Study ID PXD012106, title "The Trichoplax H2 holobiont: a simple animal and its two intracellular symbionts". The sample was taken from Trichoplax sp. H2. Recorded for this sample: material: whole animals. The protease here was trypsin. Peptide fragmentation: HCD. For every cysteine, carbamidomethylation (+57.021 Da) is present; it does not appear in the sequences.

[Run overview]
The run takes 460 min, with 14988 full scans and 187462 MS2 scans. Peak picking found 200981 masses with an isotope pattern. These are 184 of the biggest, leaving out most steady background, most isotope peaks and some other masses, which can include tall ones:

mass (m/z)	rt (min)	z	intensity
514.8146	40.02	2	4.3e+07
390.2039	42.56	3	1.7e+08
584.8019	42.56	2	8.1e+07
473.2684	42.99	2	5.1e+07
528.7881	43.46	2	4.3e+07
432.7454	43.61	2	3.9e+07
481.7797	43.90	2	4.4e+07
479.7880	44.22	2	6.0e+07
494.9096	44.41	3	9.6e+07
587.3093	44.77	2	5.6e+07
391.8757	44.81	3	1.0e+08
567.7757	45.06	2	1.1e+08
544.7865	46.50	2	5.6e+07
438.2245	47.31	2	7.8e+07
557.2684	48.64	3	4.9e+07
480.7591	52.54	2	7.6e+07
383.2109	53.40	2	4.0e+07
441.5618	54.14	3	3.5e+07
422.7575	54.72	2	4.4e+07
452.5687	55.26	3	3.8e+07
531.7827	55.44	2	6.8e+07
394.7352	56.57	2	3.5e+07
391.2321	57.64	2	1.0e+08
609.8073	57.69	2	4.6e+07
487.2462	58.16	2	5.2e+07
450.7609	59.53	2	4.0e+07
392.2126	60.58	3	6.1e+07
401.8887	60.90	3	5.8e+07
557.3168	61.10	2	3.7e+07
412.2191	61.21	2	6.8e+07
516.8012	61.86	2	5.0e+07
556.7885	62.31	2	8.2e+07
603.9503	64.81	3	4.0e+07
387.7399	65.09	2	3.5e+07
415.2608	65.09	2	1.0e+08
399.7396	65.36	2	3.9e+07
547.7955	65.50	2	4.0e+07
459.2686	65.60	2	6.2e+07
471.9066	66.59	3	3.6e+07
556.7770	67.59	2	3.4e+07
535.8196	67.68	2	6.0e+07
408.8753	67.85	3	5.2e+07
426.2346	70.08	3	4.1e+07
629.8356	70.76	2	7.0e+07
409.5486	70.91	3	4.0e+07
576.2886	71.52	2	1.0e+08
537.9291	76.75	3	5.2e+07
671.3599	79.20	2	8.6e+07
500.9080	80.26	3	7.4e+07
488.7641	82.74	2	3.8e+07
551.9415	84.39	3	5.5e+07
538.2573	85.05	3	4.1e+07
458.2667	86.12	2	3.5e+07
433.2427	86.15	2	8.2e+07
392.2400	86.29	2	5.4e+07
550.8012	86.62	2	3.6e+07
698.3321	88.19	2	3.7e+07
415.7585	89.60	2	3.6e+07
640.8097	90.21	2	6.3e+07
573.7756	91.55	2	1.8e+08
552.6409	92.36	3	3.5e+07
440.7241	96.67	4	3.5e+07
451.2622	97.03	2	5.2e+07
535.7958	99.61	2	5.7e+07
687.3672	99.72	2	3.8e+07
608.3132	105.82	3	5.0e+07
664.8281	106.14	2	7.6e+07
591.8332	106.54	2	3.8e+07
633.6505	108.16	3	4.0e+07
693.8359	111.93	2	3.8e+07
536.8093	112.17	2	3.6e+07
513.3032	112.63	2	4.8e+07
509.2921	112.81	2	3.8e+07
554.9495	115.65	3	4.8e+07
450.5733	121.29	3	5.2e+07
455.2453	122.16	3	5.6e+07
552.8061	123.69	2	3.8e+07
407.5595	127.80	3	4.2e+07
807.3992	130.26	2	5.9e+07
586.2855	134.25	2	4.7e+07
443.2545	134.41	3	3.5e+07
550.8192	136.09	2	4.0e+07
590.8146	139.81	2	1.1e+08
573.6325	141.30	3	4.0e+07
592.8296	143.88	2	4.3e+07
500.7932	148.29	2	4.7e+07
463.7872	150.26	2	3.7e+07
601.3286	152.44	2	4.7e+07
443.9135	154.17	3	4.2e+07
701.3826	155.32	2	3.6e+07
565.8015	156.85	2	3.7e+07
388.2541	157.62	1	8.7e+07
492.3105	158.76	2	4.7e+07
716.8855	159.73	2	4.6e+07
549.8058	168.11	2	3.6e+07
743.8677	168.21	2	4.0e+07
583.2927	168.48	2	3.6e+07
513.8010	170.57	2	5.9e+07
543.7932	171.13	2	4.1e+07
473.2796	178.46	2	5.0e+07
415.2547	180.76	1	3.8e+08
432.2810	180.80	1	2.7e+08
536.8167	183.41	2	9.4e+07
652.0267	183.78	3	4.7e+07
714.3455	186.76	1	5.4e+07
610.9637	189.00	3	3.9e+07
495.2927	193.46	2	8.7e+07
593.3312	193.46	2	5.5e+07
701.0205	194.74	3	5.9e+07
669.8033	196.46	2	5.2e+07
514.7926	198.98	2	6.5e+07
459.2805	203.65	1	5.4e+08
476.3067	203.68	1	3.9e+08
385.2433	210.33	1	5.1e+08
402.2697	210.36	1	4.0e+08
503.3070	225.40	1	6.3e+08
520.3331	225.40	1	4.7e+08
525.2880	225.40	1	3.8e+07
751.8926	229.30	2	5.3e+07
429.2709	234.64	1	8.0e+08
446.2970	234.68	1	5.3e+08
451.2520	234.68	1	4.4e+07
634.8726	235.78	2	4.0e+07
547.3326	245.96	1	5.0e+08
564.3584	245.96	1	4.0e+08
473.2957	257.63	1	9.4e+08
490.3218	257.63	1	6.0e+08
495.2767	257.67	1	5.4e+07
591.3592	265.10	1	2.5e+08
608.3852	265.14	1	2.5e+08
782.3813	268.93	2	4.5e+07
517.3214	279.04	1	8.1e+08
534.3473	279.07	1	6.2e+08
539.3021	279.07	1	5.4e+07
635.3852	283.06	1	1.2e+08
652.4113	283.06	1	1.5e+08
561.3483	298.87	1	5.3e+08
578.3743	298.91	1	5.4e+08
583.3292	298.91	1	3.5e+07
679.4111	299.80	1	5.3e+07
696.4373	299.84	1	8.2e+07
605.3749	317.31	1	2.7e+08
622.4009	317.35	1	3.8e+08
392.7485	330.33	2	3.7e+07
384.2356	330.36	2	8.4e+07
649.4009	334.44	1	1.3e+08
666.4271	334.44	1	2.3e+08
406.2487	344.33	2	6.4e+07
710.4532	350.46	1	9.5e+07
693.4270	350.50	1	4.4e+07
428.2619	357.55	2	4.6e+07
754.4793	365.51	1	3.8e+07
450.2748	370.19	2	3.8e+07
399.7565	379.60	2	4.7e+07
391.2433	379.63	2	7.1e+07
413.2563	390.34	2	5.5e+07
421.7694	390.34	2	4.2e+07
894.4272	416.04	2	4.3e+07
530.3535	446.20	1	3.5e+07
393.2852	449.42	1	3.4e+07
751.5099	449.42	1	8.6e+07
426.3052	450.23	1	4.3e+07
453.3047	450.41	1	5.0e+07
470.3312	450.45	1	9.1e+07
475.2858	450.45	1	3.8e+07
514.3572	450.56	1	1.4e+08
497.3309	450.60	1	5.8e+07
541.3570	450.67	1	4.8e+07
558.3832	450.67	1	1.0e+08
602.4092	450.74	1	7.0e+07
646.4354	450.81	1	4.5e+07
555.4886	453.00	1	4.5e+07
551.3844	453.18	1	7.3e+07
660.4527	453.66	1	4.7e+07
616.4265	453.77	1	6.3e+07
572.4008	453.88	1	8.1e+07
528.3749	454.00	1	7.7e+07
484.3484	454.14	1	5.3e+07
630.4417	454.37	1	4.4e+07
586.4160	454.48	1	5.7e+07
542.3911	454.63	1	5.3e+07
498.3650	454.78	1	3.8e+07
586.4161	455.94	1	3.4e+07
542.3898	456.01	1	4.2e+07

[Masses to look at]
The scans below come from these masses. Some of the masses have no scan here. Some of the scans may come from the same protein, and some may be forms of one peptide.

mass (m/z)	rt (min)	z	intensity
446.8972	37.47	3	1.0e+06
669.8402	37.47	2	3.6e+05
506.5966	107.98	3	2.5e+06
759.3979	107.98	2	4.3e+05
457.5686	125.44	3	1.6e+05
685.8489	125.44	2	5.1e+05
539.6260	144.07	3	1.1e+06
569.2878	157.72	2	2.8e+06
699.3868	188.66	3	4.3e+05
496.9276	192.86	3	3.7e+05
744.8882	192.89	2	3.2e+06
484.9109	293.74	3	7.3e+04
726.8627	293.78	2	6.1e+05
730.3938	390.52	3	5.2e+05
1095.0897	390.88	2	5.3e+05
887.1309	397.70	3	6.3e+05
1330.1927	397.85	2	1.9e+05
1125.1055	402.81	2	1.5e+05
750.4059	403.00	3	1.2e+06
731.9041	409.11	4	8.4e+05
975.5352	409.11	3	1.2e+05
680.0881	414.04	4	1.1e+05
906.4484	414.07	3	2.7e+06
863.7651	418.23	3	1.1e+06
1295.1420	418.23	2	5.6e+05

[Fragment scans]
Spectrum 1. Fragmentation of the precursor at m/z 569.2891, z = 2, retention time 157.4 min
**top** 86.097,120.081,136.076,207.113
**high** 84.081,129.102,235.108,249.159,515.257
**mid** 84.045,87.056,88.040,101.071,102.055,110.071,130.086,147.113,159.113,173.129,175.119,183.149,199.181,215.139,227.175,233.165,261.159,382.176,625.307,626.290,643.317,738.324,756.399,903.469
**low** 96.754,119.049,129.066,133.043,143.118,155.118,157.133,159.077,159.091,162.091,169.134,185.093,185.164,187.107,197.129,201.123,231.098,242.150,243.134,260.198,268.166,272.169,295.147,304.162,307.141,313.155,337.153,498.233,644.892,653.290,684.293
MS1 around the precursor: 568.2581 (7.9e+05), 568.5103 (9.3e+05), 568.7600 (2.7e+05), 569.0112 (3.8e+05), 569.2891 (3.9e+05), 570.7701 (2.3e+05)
Proposed sequence: SFFLQPNER
Estimated confidence: 0.99
Could also be: none found
Protein: Major vault protein (TRIADDRAFT_64160, B3S4E2, Trichoplax adhaerens)
Peak identities:
mz,ion
84.045,Imm-E-H2O
86.097,Imm-L/I
87.056,Imm-N
101.071,Imm-Q
102.055,Imm-E
120.081,Imm-F
175.119,y1
207.113,a2
233.165,internal FL-CO
235.108,b2
242.150,internal LQ
261.159,internal FL
295.147,internal FF
304.162,y2
313.155,y5-H2O²⁺
382.176,b3
498.233,y4-NH3
515.257,y4
625.307,y5-H2O
626.290,y5-NH3
643.317,y5
756.399,y6
903.469,y7

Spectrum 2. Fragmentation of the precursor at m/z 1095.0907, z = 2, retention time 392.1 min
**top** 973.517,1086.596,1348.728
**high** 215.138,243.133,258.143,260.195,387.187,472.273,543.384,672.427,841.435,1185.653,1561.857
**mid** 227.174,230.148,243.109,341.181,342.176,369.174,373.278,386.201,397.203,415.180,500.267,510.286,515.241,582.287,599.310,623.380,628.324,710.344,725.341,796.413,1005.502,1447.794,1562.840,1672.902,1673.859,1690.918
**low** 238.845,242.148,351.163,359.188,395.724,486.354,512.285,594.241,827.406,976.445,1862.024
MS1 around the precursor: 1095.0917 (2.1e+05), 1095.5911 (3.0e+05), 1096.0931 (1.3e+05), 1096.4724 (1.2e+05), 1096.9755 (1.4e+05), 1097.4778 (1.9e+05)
Proposed sequence: LESGIQNVYVLGEDEGLILK
Estimated confidence: 0.99
Could also be: none found
Protein: Major vault protein (TRIADDRAFT_64160, B3S4E2, Trichoplax adhaerens)
Peak identities:
mz,ion
215.138,a2
227.174,internal LI
242.148,internal IQ
243.109,internal QN
243.133,b2
258.143,internal SGI
260.195,y2
342.176,internal QNV
359.188,a4
369.174,b4-H2O
373.278,y3
386.201,internal SGIQ
387.187,b4
415.180,internal LGED
472.273,a5
486.354,y4
500.267,b5
543.384,y5
628.324,b6
672.427,y6
725.341,b7-NH3
841.435,b8
973.517,y9
1086.596,y10
1185.653,y11
1348.728,y12
1447.794,y13
1561.857,y14

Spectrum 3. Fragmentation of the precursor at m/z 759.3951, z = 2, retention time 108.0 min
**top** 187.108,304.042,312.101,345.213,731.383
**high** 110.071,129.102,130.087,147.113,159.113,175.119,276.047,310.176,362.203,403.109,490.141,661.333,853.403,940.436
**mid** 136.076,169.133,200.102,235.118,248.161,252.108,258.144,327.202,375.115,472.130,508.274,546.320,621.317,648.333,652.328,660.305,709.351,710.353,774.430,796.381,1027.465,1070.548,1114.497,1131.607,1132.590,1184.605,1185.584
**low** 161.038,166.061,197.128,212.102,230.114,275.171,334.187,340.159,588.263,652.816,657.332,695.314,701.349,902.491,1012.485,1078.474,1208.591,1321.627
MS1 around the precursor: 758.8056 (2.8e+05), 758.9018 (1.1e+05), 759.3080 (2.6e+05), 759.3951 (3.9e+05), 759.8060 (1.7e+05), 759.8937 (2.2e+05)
Proposed sequence: VPHNAAVQIYDYK
Estimated confidence: 0.90
Could also be: none found
Protein: Major vault protein (TRIADDRAFT_64160, B3S4E2, Trichoplax adhaerens)
Peak identities:
mz,ion
110.071,Imm-H
129.102,y1-H2O
130.087,y1-NH3
136.076,Imm-Y
147.113,y1
169.133,a2
197.128,b2
310.176,y2
334.187,b3
588.263,y4
652.328,y11-H2O²⁺
652.816,y11-NH3²⁺
661.333,y11²⁺
701.349,y5
1070.548,y9

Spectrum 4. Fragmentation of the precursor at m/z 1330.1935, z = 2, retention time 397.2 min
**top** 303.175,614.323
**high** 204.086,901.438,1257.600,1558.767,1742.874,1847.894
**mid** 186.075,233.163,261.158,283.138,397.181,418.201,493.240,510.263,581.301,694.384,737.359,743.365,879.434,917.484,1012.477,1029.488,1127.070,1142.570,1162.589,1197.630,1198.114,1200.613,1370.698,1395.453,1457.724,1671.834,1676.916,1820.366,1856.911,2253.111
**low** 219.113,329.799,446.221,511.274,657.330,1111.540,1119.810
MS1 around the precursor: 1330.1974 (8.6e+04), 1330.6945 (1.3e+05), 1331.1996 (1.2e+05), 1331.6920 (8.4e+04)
Proposed sequence: FIFPANNLAITSIDIQSAEPVDQR
Estimated confidence: 0.99
Could also be: none found
Protein: Major vault protein (TRIADDRAFT_64160, B3S4E2, Trichoplax adhaerens)
Peak identities:
mz,ion
233.163,a2
261.158,b2
283.138,internal PAN
303.175,y2
397.181,internal PANN
418.201,y3
510.263,internal PANNL
581.301,internal PANNLA
614.323,y5
743.365,y6
901.438,y8
917.484,b8
1012.477,y9-NH3
1029.488,y9
1142.570,y10
1257.600,y11
1370.698,y12
1457.724,y13
1558.767,y14
1671.834,y15
1742.874,y16

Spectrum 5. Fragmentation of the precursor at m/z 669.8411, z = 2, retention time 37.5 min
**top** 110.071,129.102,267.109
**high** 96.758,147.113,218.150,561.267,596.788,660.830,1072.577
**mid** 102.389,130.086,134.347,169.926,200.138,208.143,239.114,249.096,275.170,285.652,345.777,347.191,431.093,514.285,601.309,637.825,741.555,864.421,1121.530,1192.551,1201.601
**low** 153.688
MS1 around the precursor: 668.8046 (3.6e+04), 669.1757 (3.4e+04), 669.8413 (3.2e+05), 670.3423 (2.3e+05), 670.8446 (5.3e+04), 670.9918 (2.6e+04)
Proposed sequence: HEAQRLEQEAK
Estimated confidence: 0.99
Could also be: none found
Protein: Major vault protein (TRIADDRAFT_64160, B3S4E2, Trichoplax adhaerens)
Peak identities:
mz,ion
110.071,Imm-H
129.102,y1-H2O
130.086,y1-NH3
147.113,y1
200.138,y2-H2O
218.150,y2
239.114,a2
249.096,b2-H2O
267.109,b2
347.191,y3
561.267,b9²⁺
596.788,b10²⁺
601.309,y10²⁺
660.830,prec-H2O²⁺
864.421,b7
1072.577,y9
1121.530,b9
1192.551,b10
1201.601,y10

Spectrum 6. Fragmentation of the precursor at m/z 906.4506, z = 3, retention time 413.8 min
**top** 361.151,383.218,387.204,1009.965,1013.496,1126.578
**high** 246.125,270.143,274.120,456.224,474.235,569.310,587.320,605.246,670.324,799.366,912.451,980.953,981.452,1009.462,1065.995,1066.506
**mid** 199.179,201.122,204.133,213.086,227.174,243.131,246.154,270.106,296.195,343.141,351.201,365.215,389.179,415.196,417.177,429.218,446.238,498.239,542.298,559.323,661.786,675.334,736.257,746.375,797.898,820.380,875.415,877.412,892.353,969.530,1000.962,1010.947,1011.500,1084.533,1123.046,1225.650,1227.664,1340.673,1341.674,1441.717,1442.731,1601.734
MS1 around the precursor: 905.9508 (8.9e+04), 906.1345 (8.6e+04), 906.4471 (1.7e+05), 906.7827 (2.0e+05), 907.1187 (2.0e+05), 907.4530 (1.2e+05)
Proposed sequence: SLCLLLGPDFCTDVLTIETADHAR
Estimated confidence: 0.99
Could also be: none found
Protein: Major vault protein (TRIADDRAFT_64160, B3S4E2, Trichoplax adhaerens)
Peak identities:
mz,ion
199.179,internal LL-CO
201.122,b2
213.086,internal PD
227.174,internal LL
243.131,internal IE
246.125,internal LC-CO
246.154,y2
270.106,internal GPD
274.120,internal LC
343.141,b3-H2O
361.151,b3
383.218,y3
387.204,internal LCL
417.177,internal GPDF
446.238,a4
456.224,b4-H2O
474.235,b4
498.239,y4
559.323,a5
569.310,b5-H2O
587.320,b5
670.324,y6
736.257,internal PDFCTD
799.366,y7
912.451,y8
980.953,y17²⁺
981.452,y17²⁺ M+1
1009.462,y18²⁺
1009.965,y18²⁺ M+1
1013.496,y9
1065.995,y19²⁺
1066.506,y19²⁺ M+1
1126.578,y10
1225.650,y11
1340.673,y12
1341.674,y12 M+1
1441.717,y13
1442.731,y13 M+1
1601.734,y14

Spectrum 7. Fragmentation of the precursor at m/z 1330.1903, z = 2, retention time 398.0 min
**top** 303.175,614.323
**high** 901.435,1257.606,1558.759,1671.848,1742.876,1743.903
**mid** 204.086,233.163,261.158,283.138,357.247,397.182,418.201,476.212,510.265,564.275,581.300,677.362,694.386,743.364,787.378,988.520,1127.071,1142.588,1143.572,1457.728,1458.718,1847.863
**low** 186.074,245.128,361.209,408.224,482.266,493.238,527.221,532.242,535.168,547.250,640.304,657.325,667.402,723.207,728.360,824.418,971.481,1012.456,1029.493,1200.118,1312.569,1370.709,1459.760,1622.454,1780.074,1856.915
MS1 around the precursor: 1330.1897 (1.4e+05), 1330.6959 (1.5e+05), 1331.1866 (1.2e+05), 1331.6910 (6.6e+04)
The same precursor as scan 4. The peaks in common include scan 4's y9, y10, y11, y12, y13, y14, y15 and y16.
Proposed sequence: FIFPANNLAITSIDIQSAEPVDQR
Estimated confidence: 0.99
Could also be: none found
Protein: Major vault protein (TRIADDRAFT_64160, B3S4E2, Trichoplax adhaerens)
Peak identities:
mz,ion
233.163,a2
245.128,internal FP
261.158,b2
283.138,internal PAN
303.175,y2
397.182,internal PANN
408.224,b3
418.201,y3
510.265,internal PANNL
581.300,internal PANNLA
614.323,y5
743.364,y6
787.378,b7-NH3
901.435,y8
971.481,b9-NH3
988.520,b9
1012.456,y9-NH3
1029.493,y9
1142.588,y10
1200.118,y22²⁺
1257.606,y11
1370.709,y12
1457.728,y13
1558.759,y14
1671.848,y15
1742.876,y16

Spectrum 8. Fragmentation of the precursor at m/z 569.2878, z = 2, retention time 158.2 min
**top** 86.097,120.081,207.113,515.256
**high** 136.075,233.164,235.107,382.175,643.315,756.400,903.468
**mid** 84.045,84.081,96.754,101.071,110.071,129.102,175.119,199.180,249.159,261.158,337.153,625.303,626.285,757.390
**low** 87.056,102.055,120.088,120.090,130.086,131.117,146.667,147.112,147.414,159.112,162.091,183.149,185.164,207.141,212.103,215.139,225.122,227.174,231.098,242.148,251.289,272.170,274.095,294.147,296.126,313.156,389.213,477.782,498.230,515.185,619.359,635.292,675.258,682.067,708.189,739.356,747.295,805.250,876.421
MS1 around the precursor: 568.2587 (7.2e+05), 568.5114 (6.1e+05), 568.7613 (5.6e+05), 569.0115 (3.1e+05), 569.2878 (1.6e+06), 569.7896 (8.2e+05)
The same precursor as scan 1. Recurring here: scan 1's b2, b3, y1, y4, y5, y6 and y7.
Proposed sequence: SFFLQPNER
Estimated confidence: 0.99
Could also be: none found
Protein: Major vault protein (TRIADDRAFT_64160, B3S4E2, Trichoplax adhaerens)
Peak identities:
mz,ion
84.045,Imm-E-H2O
86.097,Imm-L/I
87.056,Imm-N
101.071,Imm-Q
102.055,Imm-E
120.081,Imm-F
175.119,y1
207.113,a2
212.103,internal PN
233.164,internal FL-CO
235.107,b2
242.148,internal LQ
261.158,internal FL
313.156,y5-H2O²⁺
382.175,b3
498.230,y4-NH3
515.256,y4
625.303,y5-H2O
626.285,y5-NH3
643.315,y5
756.400,y6
903.468,y7

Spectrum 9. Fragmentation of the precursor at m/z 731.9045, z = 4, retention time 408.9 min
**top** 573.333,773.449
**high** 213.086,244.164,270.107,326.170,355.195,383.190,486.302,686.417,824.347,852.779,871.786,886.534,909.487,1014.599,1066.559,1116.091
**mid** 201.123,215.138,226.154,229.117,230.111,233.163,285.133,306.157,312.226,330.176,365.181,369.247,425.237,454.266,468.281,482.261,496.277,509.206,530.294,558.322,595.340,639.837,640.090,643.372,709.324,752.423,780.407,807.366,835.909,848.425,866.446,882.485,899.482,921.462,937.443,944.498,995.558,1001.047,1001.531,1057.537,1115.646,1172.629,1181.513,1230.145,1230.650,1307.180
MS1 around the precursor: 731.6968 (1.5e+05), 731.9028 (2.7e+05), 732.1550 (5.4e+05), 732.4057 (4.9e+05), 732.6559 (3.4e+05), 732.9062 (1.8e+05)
Proposed sequence: VVLGPDLVMLRPDEQFTQISLSGGKPK
Estimated confidence: 0.99
Could also be: none found
Protein: Major vault protein (TRIADDRAFT_64160, B3S4E2, Trichoplax adhaerens)
Peak identities:
mz,ion
201.123,internal IS
213.086,internal PD
226.154,y2-H2O
229.117,internal DL
230.111,internal TQ
244.164,y2
270.107,internal GPD
312.226,b3
326.170,internal PDL
330.176,internal SGGK
369.247,b4
383.190,internal LGPD
425.237,internal PDLV
486.302,y5
558.322,y11²⁺
573.333,y6
686.417,y7
773.449,y8
852.779,y23³⁺
866.446,y16²⁺
871.786,y24³⁺
886.534,y9
909.487,y25³⁺
944.498,y17²⁺
1001.047,y18²⁺
1014.599,y10
1066.559,y19²⁺
1115.646,y11
1116.091,y20²⁺
1172.629,y21²⁺
1230.145,y22²⁺
1230.650,y22²⁺ M+1
1307.180,y24²⁺
Probably mixed in: DNKPAIIFIDEIDSLCSSR, charge 3, m/z 731.70; its peaks: y6 709.324, b7 752.423, y8 937.443, y10 1181.513

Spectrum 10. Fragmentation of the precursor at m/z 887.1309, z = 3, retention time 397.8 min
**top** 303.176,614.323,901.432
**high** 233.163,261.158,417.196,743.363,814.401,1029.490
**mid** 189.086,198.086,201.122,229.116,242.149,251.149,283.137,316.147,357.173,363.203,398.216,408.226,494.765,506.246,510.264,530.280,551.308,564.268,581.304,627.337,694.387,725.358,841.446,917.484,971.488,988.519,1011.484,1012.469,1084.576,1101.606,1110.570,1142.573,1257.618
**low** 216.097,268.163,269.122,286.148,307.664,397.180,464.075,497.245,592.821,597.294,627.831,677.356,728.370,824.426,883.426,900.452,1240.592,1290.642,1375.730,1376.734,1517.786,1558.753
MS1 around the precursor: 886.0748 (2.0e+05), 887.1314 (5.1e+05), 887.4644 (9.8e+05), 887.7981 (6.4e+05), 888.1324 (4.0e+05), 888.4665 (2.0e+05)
The same neutral mass as scan 4, in a different charge state. Shared peaks include scan 4's b8, y2, y5, y6, y8, y9, y10 and y14.
Proposed sequence: FIFPANNLAITSIDIQSAEPVDQR
Estimated confidence: 0.99
Could also be: none found
Protein: Major vault protein (TRIADDRAFT_64160, B3S4E2, Trichoplax adhaerens)
Peak identities:
mz,ion
189.086,internal TS
198.086,internal QS-H2O
201.122,internal SI
216.097,internal QS
229.116,internal ID
233.163,a2
242.149,internal IQ
261.158,b2
283.137,internal PAN
286.148,y2-NH3
303.176,y2
307.664,y5²⁺
316.147,internal SID
357.173,internal DIQ
397.180,internal PANN
408.226,b3
417.196,internal TSID
506.246,y9-H2O²⁺
510.264,internal PANNL
581.304,internal PANNLA
597.294,y5-NH3
614.323,y5
725.358,y6-H2O
743.363,y6
814.401,y7
883.426,y8-H2O
900.452,b8-NH3
901.432,y8
917.484,b8
971.488,b9-NH3
988.519,b9
1011.484,y9-H2O
1012.469,y9-NH3
1029.490,y9
1084.576,b10-NH3
1101.606,b10
1142.573,y10
1517.786,b14
1558.753,y14

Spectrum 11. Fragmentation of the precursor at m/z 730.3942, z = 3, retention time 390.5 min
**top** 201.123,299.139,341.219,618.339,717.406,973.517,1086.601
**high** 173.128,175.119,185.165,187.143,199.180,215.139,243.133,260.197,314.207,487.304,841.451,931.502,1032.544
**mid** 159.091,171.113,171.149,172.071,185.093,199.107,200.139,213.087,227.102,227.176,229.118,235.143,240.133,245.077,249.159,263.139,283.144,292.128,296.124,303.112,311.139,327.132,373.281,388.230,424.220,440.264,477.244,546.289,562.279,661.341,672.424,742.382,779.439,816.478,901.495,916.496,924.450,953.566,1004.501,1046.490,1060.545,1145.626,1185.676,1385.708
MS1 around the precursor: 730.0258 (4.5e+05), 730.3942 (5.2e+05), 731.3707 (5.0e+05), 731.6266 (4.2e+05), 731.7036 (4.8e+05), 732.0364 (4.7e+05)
The same neutral mass as scan 2, at another charge, but 2 min earlier. The peaks in common include that scan's b2, b8, y2, y3, y6, y9, y10 and y11.
Proposed sequence: LESGIQNVYVLGEDEGLILK
Estimated confidence: 0.99
Could also be: none found
Protein: Major vault protein (TRIADDRAFT_64160, B3S4E2, Trichoplax adhaerens)
Peak identities:
mz,ion
187.143,y3²⁺
215.139,a2
243.133,b2
260.197,y2
373.281,y3
672.424,y6
742.382,b7
841.451,b8
916.496,y8
973.517,y9
1004.501,b9
1086.601,y10
1185.676,y11
1385.708,b13-NH3

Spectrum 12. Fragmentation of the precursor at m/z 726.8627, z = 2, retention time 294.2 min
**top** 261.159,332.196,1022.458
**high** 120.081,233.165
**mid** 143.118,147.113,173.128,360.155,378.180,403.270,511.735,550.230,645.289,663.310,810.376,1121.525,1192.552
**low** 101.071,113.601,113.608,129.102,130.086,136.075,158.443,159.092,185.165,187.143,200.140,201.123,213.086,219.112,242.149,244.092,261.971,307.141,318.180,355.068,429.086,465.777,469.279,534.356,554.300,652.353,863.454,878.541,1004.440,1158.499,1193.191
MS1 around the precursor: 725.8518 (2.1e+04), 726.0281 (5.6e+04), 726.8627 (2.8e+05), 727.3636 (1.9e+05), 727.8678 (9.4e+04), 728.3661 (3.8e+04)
Proposed sequence: LFAVPDFIGDACK
Estimated confidence: 0.99
Could also be: none found
Protein: Major vault protein (TRIADDRAFT_64160, B3S4E2, Trichoplax adhaerens)
Peak identities:
mz,ion
120.081,Imm-F
129.102,y1-H2O
130.086,y1-NH3
147.113,y1
213.086,internal PD
219.112,internal FA
233.165,a2
244.092,internal GDA
261.159,b2
307.141,y2
318.180,internal FAV
332.196,b3
360.155,internal PDF
378.180,y3
511.735,y9²⁺
550.230,y5
645.289,internal PDFIGD
663.310,y6
810.376,y7
1004.440,y9-H2O
1022.458,y9
1121.525,y10
1192.552,y11

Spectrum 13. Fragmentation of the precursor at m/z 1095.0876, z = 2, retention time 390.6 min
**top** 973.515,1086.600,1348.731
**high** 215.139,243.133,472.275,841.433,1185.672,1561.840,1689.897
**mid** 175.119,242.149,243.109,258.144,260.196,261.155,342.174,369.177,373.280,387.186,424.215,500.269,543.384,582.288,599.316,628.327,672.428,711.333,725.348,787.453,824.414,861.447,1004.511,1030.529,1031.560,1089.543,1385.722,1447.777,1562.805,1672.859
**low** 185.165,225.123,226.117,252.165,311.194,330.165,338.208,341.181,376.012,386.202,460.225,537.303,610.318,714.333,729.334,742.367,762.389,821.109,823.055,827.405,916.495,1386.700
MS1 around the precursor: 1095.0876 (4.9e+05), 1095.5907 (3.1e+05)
The same neutral mass as scan 11, at another charge and at about the same time. Shared peaks include that scan's b8, y2, y3, y6, y8, y9, y10 and y11.
Proposed sequence: LESGIQNVYVLGEDEGLILK
Estimated confidence: 0.99
Could also be: none found
Protein: Major vault protein (TRIADDRAFT_64160, B3S4E2, Trichoplax adhaerens)
Peak identities:
mz,ion
215.139,a2
225.123,b2-H2O
242.149,internal IQ
243.109,internal QN
243.133,b2
258.144,internal SGI
260.196,y2
330.165,b3
342.174,internal QNV
369.177,b4-H2O
373.280,y3
386.202,internal SGIQ
387.186,b4
472.275,a5
500.269,b5
543.384,y5
610.318,b6-H2O
628.327,b6
672.428,y6
725.348,b7-NH3
742.367,b7
787.453,y7
824.414,b8-NH3
841.433,b8
916.495,y8
973.515,y9
1086.600,y10
1185.672,y11
1348.731,y12
1561.840,y14
1672.859,y15-NH3
1689.897,y15

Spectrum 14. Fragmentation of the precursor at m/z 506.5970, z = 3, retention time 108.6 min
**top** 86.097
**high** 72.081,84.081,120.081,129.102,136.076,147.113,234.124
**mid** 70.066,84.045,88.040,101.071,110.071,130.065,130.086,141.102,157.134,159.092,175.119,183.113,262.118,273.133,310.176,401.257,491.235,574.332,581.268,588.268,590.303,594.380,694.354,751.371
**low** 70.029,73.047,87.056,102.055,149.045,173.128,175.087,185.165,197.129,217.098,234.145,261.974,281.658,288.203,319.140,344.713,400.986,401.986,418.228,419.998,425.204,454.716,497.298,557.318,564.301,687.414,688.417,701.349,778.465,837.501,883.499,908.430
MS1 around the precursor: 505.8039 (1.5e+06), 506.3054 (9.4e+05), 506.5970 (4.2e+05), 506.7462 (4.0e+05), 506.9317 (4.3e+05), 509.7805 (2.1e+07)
The same neutral mass as scan 3, at another charge. Shared peaks include that scan's b2, y1, y2, y4 and y5.
Proposed sequence: VPHNAAVQIYDYK
Estimated confidence: 0.99
Could also be: none found
Protein: Major vault protein (TRIADDRAFT_64160, B3S4E2, Trichoplax adhaerens)
Peak identities:
mz,ion
70.066,Imm-P
72.081,Imm-V
84.045,Imm-Q-NH3
84.081,Imm-K-NH3
86.097,Imm-L/I
87.056,Imm-N
88.040,Imm-D
101.071,Imm-Q
110.071,Imm-H
129.102,y1-H2O
130.086,y1-NH3
136.076,Imm-Y
147.113,y1
197.129,b2
310.176,y2
425.204,y3
491.235,internal PHNAA
588.268,y4
590.303,b6
701.349,y5
Probably mixed in: NFGLYNER, charge 2, m/z 506.75; its peaks: y1 175.119, b2 262.118, b3 319.140, y4 581.268, y5 694.354, y6 751.371

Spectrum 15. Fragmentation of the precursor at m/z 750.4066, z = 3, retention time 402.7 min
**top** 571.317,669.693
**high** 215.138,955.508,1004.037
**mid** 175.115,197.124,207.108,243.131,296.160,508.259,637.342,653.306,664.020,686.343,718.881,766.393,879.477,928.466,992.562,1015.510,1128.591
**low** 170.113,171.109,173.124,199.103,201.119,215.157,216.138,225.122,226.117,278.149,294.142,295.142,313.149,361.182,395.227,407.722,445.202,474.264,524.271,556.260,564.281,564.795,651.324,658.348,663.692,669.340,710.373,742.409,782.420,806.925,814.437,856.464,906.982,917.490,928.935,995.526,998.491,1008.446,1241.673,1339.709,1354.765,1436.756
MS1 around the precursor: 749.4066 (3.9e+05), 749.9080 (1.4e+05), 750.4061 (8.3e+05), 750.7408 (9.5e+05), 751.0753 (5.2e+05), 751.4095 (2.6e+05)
Proposed sequence: ELPPTVEELLISNKDPLADR
Estimated confidence: 0.99
Could also be: none found
Protein: Major vault protein (TRIADDRAFT_64160, B3S4E2, Trichoplax adhaerens)
Peak identities:
mz,ion
215.138,a2
225.122,b2-H2O
243.131,b2
278.149,internal PPT-H2O
296.160,internal PPT
361.182,y3
395.227,internal PPTV
407.722,y7²⁺
445.202,internal SNKD
474.264,y4
508.259,y9²⁺
524.271,internal PPTVE
556.260,internal PTVEE
564.795,y10²⁺
571.317,y5
637.342,y17³⁺
653.306,internal PPTVEE
669.340,internal PTVEEL
669.693,y18³⁺
686.343,y6
742.409,y13²⁺
766.393,b7
806.925,y14²⁺
814.437,y7
856.464,y15²⁺
906.982,y16²⁺
955.508,y17²⁺
995.526,y18-NH3²⁺
998.491,y9-NH3
1004.037,y18²⁺
1015.510,y9
1128.591,y10
1241.673,y11
1354.765,y12

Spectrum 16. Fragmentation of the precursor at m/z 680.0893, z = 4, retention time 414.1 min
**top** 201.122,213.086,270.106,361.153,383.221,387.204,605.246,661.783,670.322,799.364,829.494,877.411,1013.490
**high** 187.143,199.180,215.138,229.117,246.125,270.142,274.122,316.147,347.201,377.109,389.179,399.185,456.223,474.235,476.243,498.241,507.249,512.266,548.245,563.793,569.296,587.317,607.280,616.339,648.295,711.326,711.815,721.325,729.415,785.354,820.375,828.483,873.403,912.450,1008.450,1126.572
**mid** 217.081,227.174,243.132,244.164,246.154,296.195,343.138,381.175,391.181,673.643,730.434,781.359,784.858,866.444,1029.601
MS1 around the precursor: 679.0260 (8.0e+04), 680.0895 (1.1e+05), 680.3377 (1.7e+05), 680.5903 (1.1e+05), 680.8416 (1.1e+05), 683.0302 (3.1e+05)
Same neutral mass as scan 6, at another charge and at about the same time. Shared peaks include scan 6's b5, y2, y4, y6, y7, y8, y9 and y10.
Proposed sequence: SLCLLLGPDFCTDVLTIETADHAR
Estimated confidence: 0.99
Could also be: none found
Protein: Major vault protein (TRIADDRAFT_64160, B3S4E2, Trichoplax adhaerens)
Peak identities:
mz,ion
201.122,b2
246.154,y2
270.106,internal GPD
316.147,internal TDV
343.138,b3-H2O
361.153,b3
377.109,internal CTD
387.204,internal LCL
391.181,y7-H2O²⁺
456.223,b4-H2O
474.235,b4
498.241,y4
507.249,y9²⁺
563.793,y10²⁺
587.317,b5
670.322,y6
781.359,y7-H2O
799.364,y7
912.450,y8
1013.490,y9
1126.572,y10

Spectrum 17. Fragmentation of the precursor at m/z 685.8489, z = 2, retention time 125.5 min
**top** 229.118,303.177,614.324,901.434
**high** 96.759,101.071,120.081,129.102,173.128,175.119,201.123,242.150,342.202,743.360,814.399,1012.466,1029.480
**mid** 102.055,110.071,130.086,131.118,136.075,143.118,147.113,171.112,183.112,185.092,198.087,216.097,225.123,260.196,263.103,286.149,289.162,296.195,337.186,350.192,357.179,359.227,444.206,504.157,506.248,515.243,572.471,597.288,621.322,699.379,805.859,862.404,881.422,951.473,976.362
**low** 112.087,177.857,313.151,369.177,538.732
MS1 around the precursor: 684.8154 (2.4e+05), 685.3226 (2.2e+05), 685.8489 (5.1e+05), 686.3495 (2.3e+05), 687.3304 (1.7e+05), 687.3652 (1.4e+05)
Against scan 7, the neutral mass is about 1288.68 Da lighter. Recurring here: scan 7's y2, y5, y6, y8 and y9.
Proposed sequence: IDIQSAEPVDQR
Estimated confidence: 0.99
Could also be: none found
Protein: Major vault protein (TRIADDRAFT_64160, B3S4E2, Trichoplax adhaerens)
Peak identities:
mz,ion
101.071,Imm-Q
102.055,Imm-E
112.087,Imm-R-NH3
175.119,y1
198.087,internal QS-H2O
201.123,a2
216.097,internal QS
229.118,b2
242.150,internal IQ
286.149,y2-NH3
303.177,y2
342.202,b3
357.179,internal DIQ
444.206,internal DIQS
506.248,y9-H2O²⁺
515.243,y9²⁺
597.288,y5-NH3
614.324,y5
743.360,y6
814.399,y7
901.434,y8
1012.466,y9-NH3
1029.480,y9

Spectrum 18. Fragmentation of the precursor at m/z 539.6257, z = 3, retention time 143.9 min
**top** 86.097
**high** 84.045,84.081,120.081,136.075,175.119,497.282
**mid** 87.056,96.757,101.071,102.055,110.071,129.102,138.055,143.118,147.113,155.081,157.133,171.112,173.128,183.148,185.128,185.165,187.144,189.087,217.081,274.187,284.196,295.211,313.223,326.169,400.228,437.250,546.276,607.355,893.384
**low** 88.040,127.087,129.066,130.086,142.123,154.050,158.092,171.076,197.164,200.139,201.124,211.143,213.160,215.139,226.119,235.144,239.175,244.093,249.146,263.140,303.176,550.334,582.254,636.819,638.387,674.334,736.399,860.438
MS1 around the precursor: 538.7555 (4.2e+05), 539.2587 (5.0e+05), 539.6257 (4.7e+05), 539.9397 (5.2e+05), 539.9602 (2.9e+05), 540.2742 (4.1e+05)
Proposed sequence: KAIPLDENEGIYVR
Estimated confidence: 0.99
Could also be: none found
Protein: Major vault protein (TRIADDRAFT_64160, B3S4E2, Trichoplax adhaerens)
Peak identities:
mz,ion
84.045,Imm-E-H2O
84.081,Imm-K-NH3
86.097,Imm-L/I
87.056,Imm-N
88.040,Imm-D
102.055,Imm-E
136.075,Imm-Y
158.092,y1-NH3
175.119,y1
200.139,b2
274.187,y2
295.211,b3-H2O
313.223,b3
326.169,internal PLD
437.250,y3
550.334,y4
607.355,y5
638.387,b6
736.399,y6

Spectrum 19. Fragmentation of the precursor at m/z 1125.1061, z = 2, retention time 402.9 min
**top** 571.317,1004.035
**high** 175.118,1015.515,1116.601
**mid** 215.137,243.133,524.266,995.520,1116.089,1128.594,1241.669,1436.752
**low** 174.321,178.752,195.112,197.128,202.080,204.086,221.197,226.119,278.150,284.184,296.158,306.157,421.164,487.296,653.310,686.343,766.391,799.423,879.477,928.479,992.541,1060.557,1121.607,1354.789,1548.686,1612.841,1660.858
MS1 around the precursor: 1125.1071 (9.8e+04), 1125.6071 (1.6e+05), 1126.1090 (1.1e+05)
Same neutral mass as scan 15, at another charge and at about the same time. Shared peaks include that scan's b2, b7, y5, y6, y9, y10, y11 and y18²⁺.
Proposed sequence: ELPPTVEELLISNKDPLADR
Estimated confidence: 0.98
Could also be: none found
Protein: Major vault protein (TRIADDRAFT_64160, B3S4E2, Trichoplax adhaerens)
Peak identities:
mz,ion
175.118,y1
195.112,internal PP
202.080,internal SN
215.137,a2
243.133,b2
278.150,internal PPT-H2O
296.158,internal PPT
524.266,internal PPTVE
571.317,y5
653.310,internal PPTVEE
686.343,y6
766.391,b7
928.479,y8
995.520,y18-NH3²⁺
1004.035,y18²⁺
1015.515,y9
1116.089,prec-H2O²⁺
1116.601,prec-H2O²⁺ M+1
1121.607,b10
1128.594,y10
1241.669,y11
1612.841,y14
1660.858,b15-H2O

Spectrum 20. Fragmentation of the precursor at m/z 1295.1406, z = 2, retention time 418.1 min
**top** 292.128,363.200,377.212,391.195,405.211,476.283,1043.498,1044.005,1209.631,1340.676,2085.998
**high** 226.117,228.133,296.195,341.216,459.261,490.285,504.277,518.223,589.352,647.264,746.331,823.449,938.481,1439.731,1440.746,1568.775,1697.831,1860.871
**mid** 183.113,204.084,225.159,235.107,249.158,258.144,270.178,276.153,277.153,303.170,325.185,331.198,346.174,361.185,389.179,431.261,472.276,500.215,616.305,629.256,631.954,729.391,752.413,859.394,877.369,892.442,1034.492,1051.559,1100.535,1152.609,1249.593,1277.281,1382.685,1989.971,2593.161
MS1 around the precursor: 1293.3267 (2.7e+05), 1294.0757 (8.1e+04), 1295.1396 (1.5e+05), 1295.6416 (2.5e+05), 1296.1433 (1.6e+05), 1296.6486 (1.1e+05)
Proposed sequence: VGAYLPGAYEEVMGTLDAYVLTEK
Estimated confidence: 0.99
Could also be: none found
Protein: Major vault protein (TRIADDRAFT_64160, B3S4E2, Trichoplax adhaerens)
Peak identities:
mz,ion
226.117,internal PGA
228.133,b3
235.107,internal AY
249.158,internal YL-CO
258.144,y2-H2O
276.153,y2
277.153,internal YL
292.128,internal GAY
363.200,a4
389.179,internal PGAY
391.195,b4
405.211,internal GAYL
472.276,y4-H2O
476.283,a5
490.285,y4
504.277,b5
518.223,internal PGAYE
589.352,y5
647.264,internal PGAYEE
729.391,b8
752.413,y6
823.449,y7
892.442,b9
938.481,y8
1034.492,y19-H2O²⁺
1043.498,y19²⁺
1044.005,y19²⁺ M+1
1051.559,y9
1152.609,y10
1209.631,y11
1249.593,b12
1340.676,y12
1439.731,y13
1440.746,y13 M+1
1568.775,y14
1697.831,y15
1860.871,y16
2085.998,y19

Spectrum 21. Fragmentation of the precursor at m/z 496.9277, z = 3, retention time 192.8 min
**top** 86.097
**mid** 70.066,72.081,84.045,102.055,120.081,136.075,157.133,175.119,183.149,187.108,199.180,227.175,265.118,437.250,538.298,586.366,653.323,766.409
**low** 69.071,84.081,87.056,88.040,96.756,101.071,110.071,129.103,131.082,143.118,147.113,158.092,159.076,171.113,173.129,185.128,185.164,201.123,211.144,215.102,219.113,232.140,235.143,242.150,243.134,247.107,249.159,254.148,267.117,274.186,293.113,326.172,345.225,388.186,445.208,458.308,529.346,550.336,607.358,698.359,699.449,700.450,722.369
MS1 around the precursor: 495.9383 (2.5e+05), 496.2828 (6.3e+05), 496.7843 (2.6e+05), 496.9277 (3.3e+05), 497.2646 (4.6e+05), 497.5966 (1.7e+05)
Relative to scan 18, this peptide measures about 128.09 Da lighter. Shared peaks include scan 18's y1, y2, y3, y4 and y5. Shifted by that mass: scan 18's b3 to 185.128 (b2 here).
Proposed sequence: AIPLDENEGIYVR
Estimated confidence: 0.99
Could also be: none found
Protein: Major vault protein (TRIADDRAFT_64160, B3S4E2, Trichoplax adhaerens)
Peak identities:
mz,ion
70.066,Imm-P
72.081,Imm-V
84.045,Imm-E-H2O
86.097,Imm-L/I
87.056,Imm-N
88.040,Imm-D
102.055,Imm-E
136.075,Imm-Y
143.118,internal GI-CO
157.133,a2
158.092,y1-NH3
171.113,internal GI
175.119,y1
183.149,internal IP-CO
185.128,b2
211.144,internal IP
274.186,y2
326.172,internal PLD
437.250,y3
550.336,y4
607.358,y5
Probably mixed in: EYLGAILGR, charge 2, m/z 496.28; its peaks: y2 232.140, b2 293.113, y3 345.225, y4 458.308, y5 529.346, y6 586.366, y7 699.449

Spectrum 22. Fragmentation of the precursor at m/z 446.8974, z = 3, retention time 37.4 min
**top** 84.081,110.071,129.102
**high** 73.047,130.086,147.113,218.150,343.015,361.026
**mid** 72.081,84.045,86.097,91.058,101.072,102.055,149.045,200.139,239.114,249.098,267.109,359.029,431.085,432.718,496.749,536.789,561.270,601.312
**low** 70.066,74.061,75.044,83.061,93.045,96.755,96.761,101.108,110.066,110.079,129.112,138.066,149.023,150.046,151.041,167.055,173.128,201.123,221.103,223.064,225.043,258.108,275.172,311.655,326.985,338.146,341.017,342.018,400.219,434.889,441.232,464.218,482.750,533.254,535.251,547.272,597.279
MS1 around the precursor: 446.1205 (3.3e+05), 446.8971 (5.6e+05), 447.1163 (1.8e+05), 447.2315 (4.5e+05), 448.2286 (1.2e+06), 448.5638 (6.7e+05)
The same neutral mass as scan 5, in a different charge state and at about the same time. The peaks in common include scan 5's b2, b9²⁺, y1, y2 and y10²⁺.
Proposed sequence: HEAQRLEQEAK
Estimated confidence: 0.99
Could also be: none found
Protein: Major vault protein (TRIADDRAFT_64160, B3S4E2, Trichoplax adhaerens)
Peak identities:
mz,ion
74.061,y1²⁺
84.045,Imm-E-H2O
84.081,Imm-K-NH3
86.097,Imm-L/I
101.072,Imm-Q
101.108,Imm-K
102.055,Imm-E
110.071,Imm-H
129.102,y1-H2O
129.112,Imm-R
130.086,y1-NH3
147.113,y1
200.139,y2-H2O
201.123,y2-NH3
218.150,y2
239.114,a2
249.098,b2-H2O
258.108,internal EQ
267.109,b2
311.655,b5²⁺
338.146,b3
432.718,b7²⁺
496.749,b8²⁺
536.789,y9²⁺
561.270,b9²⁺
601.312,y10²⁺

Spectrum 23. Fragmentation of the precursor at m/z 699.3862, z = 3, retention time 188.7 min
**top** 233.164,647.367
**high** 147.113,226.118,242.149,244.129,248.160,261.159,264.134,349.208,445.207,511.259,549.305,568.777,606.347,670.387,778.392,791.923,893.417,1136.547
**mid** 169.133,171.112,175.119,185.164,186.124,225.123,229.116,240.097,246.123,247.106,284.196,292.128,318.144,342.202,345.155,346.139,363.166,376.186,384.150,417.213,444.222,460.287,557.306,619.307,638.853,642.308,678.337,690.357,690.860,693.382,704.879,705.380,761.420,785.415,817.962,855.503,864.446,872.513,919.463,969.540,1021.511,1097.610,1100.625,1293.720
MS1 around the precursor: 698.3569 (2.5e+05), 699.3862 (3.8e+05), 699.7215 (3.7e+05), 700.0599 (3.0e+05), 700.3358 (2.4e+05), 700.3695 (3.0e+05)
Proposed sequence: QYAVILDPVGANGKPQLGQK
Estimated confidence: 0.99
Could also be: none found
Protein: Major vault protein (TRIADDRAFT_64160, B3S4E2, Trichoplax adhaerens)
Peak identities:
mz,ion
147.113,y1
264.134,a2
284.196,internal AVI
292.128,b2
342.202,internal ILD
345.155,b3-H2O
346.139,b3-NH3
363.166,b3
444.222,b4-H2O
445.207,b4-NH3
549.305,y11²⁺
557.306,b5-H2O
638.853,y13-NH3²⁺
647.367,y13²⁺
670.387,y6
693.382,prec-H2O³⁺
704.879,y14²⁺
705.380,b14-NH3²⁺
761.420,y15²⁺
785.415,b7-H2O
817.962,y16²⁺
855.503,y8
969.540,y9
1097.610,y11
1293.720,y13

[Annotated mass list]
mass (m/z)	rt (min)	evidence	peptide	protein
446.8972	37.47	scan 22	HEAQRLEQEAK	Major vault protein (B3S4E2)
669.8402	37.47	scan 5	HEAQRLEQEAK	Major vault protein (B3S4E2)
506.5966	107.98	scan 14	VPHNAAVQIYDYK	Major vault protein (B3S4E2)
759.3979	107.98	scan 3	VPHNAAVQIYDYK	Major vault protein (B3S4E2)
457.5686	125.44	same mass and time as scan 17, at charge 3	IDIQSAEPVDQR	Major vault protein (B3S4E2)
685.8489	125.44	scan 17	IDIQSAEPVDQR	Major vault protein (B3S4E2)
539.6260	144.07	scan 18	KAIPLDENEGIYVR	Major vault protein (B3S4E2)
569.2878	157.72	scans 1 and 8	SFFLQPNER	Major vault protein (B3S4E2)
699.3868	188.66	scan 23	QYAVILDPVGANGKPQLGQK	Major vault protein (B3S4E2)
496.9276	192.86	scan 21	AIPLDENEGIYVR	Major vault protein (B3S4E2)
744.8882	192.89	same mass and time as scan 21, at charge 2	AIPLDENEGIYVR	Major vault protein (B3S4E2)
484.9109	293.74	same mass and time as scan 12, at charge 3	LFAVPDFIGDACK	Major vault protein (B3S4E2)
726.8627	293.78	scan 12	LFAVPDFIGDACK	Major vault protein (B3S4E2)
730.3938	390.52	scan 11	LESGIQNVYVLGEDEGLILK	Major vault protein (B3S4E2)
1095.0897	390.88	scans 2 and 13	LESGIQNVYVLGEDEGLILK	Major vault protein (B3S4E2)
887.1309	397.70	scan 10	FIFPANNLAITSIDIQSAEPVDQR	Major vault protein (B3S4E2)
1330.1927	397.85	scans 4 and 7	FIFPANNLAITSIDIQSAEPVDQR	Major vault protein (B3S4E2)
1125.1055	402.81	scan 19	ELPPTVEELLISNKDPLADR	Major vault protein (B3S4E2)
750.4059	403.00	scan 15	ELPPTVEELLISNKDPLADR	Major vault protein (B3S4E2)
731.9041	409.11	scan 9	VVLGPDLVMLRPDEQFTQISLSGGKPK	Major vault protein (B3S4E2)
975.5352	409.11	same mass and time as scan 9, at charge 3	VVLGPDLVMLRPDEQFTQISLSGGKPK	Major vault protein (B3S4E2)
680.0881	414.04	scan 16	SLCLLLGPDFCTDVLTIETADHAR	Major vault protein (B3S4E2)
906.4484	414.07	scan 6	SLCLLLGPDFCTDVLTIETADHAR	Major vault protein (B3S4E2)
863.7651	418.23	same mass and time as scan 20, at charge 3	VGAYLPGAYEEVMGTLDAYVLTEK	Major vault protein (B3S4E2)
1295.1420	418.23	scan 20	VGAYLPGAYEEVMGTLDAYVLTEK	Major vault protein (B3S4E2)

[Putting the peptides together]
- Scans 1, 2, 3, 4, 5, 6, 7, 8, 9, 10, 11, 12, 13, 14, 15, 16, 17, 18, 19, 20, 21, 22 and 23: 14 peptides of Major vault protein (TRIADDRAFT_64160, B3S4E2, Trichoplax adhaerens). These scans cover residues 210-233, 289-308, 316-344, 386-399, 426-445, 467-479, 485-511, 518-541, 565-577, 620-643 and 669-679 of its 856 residues.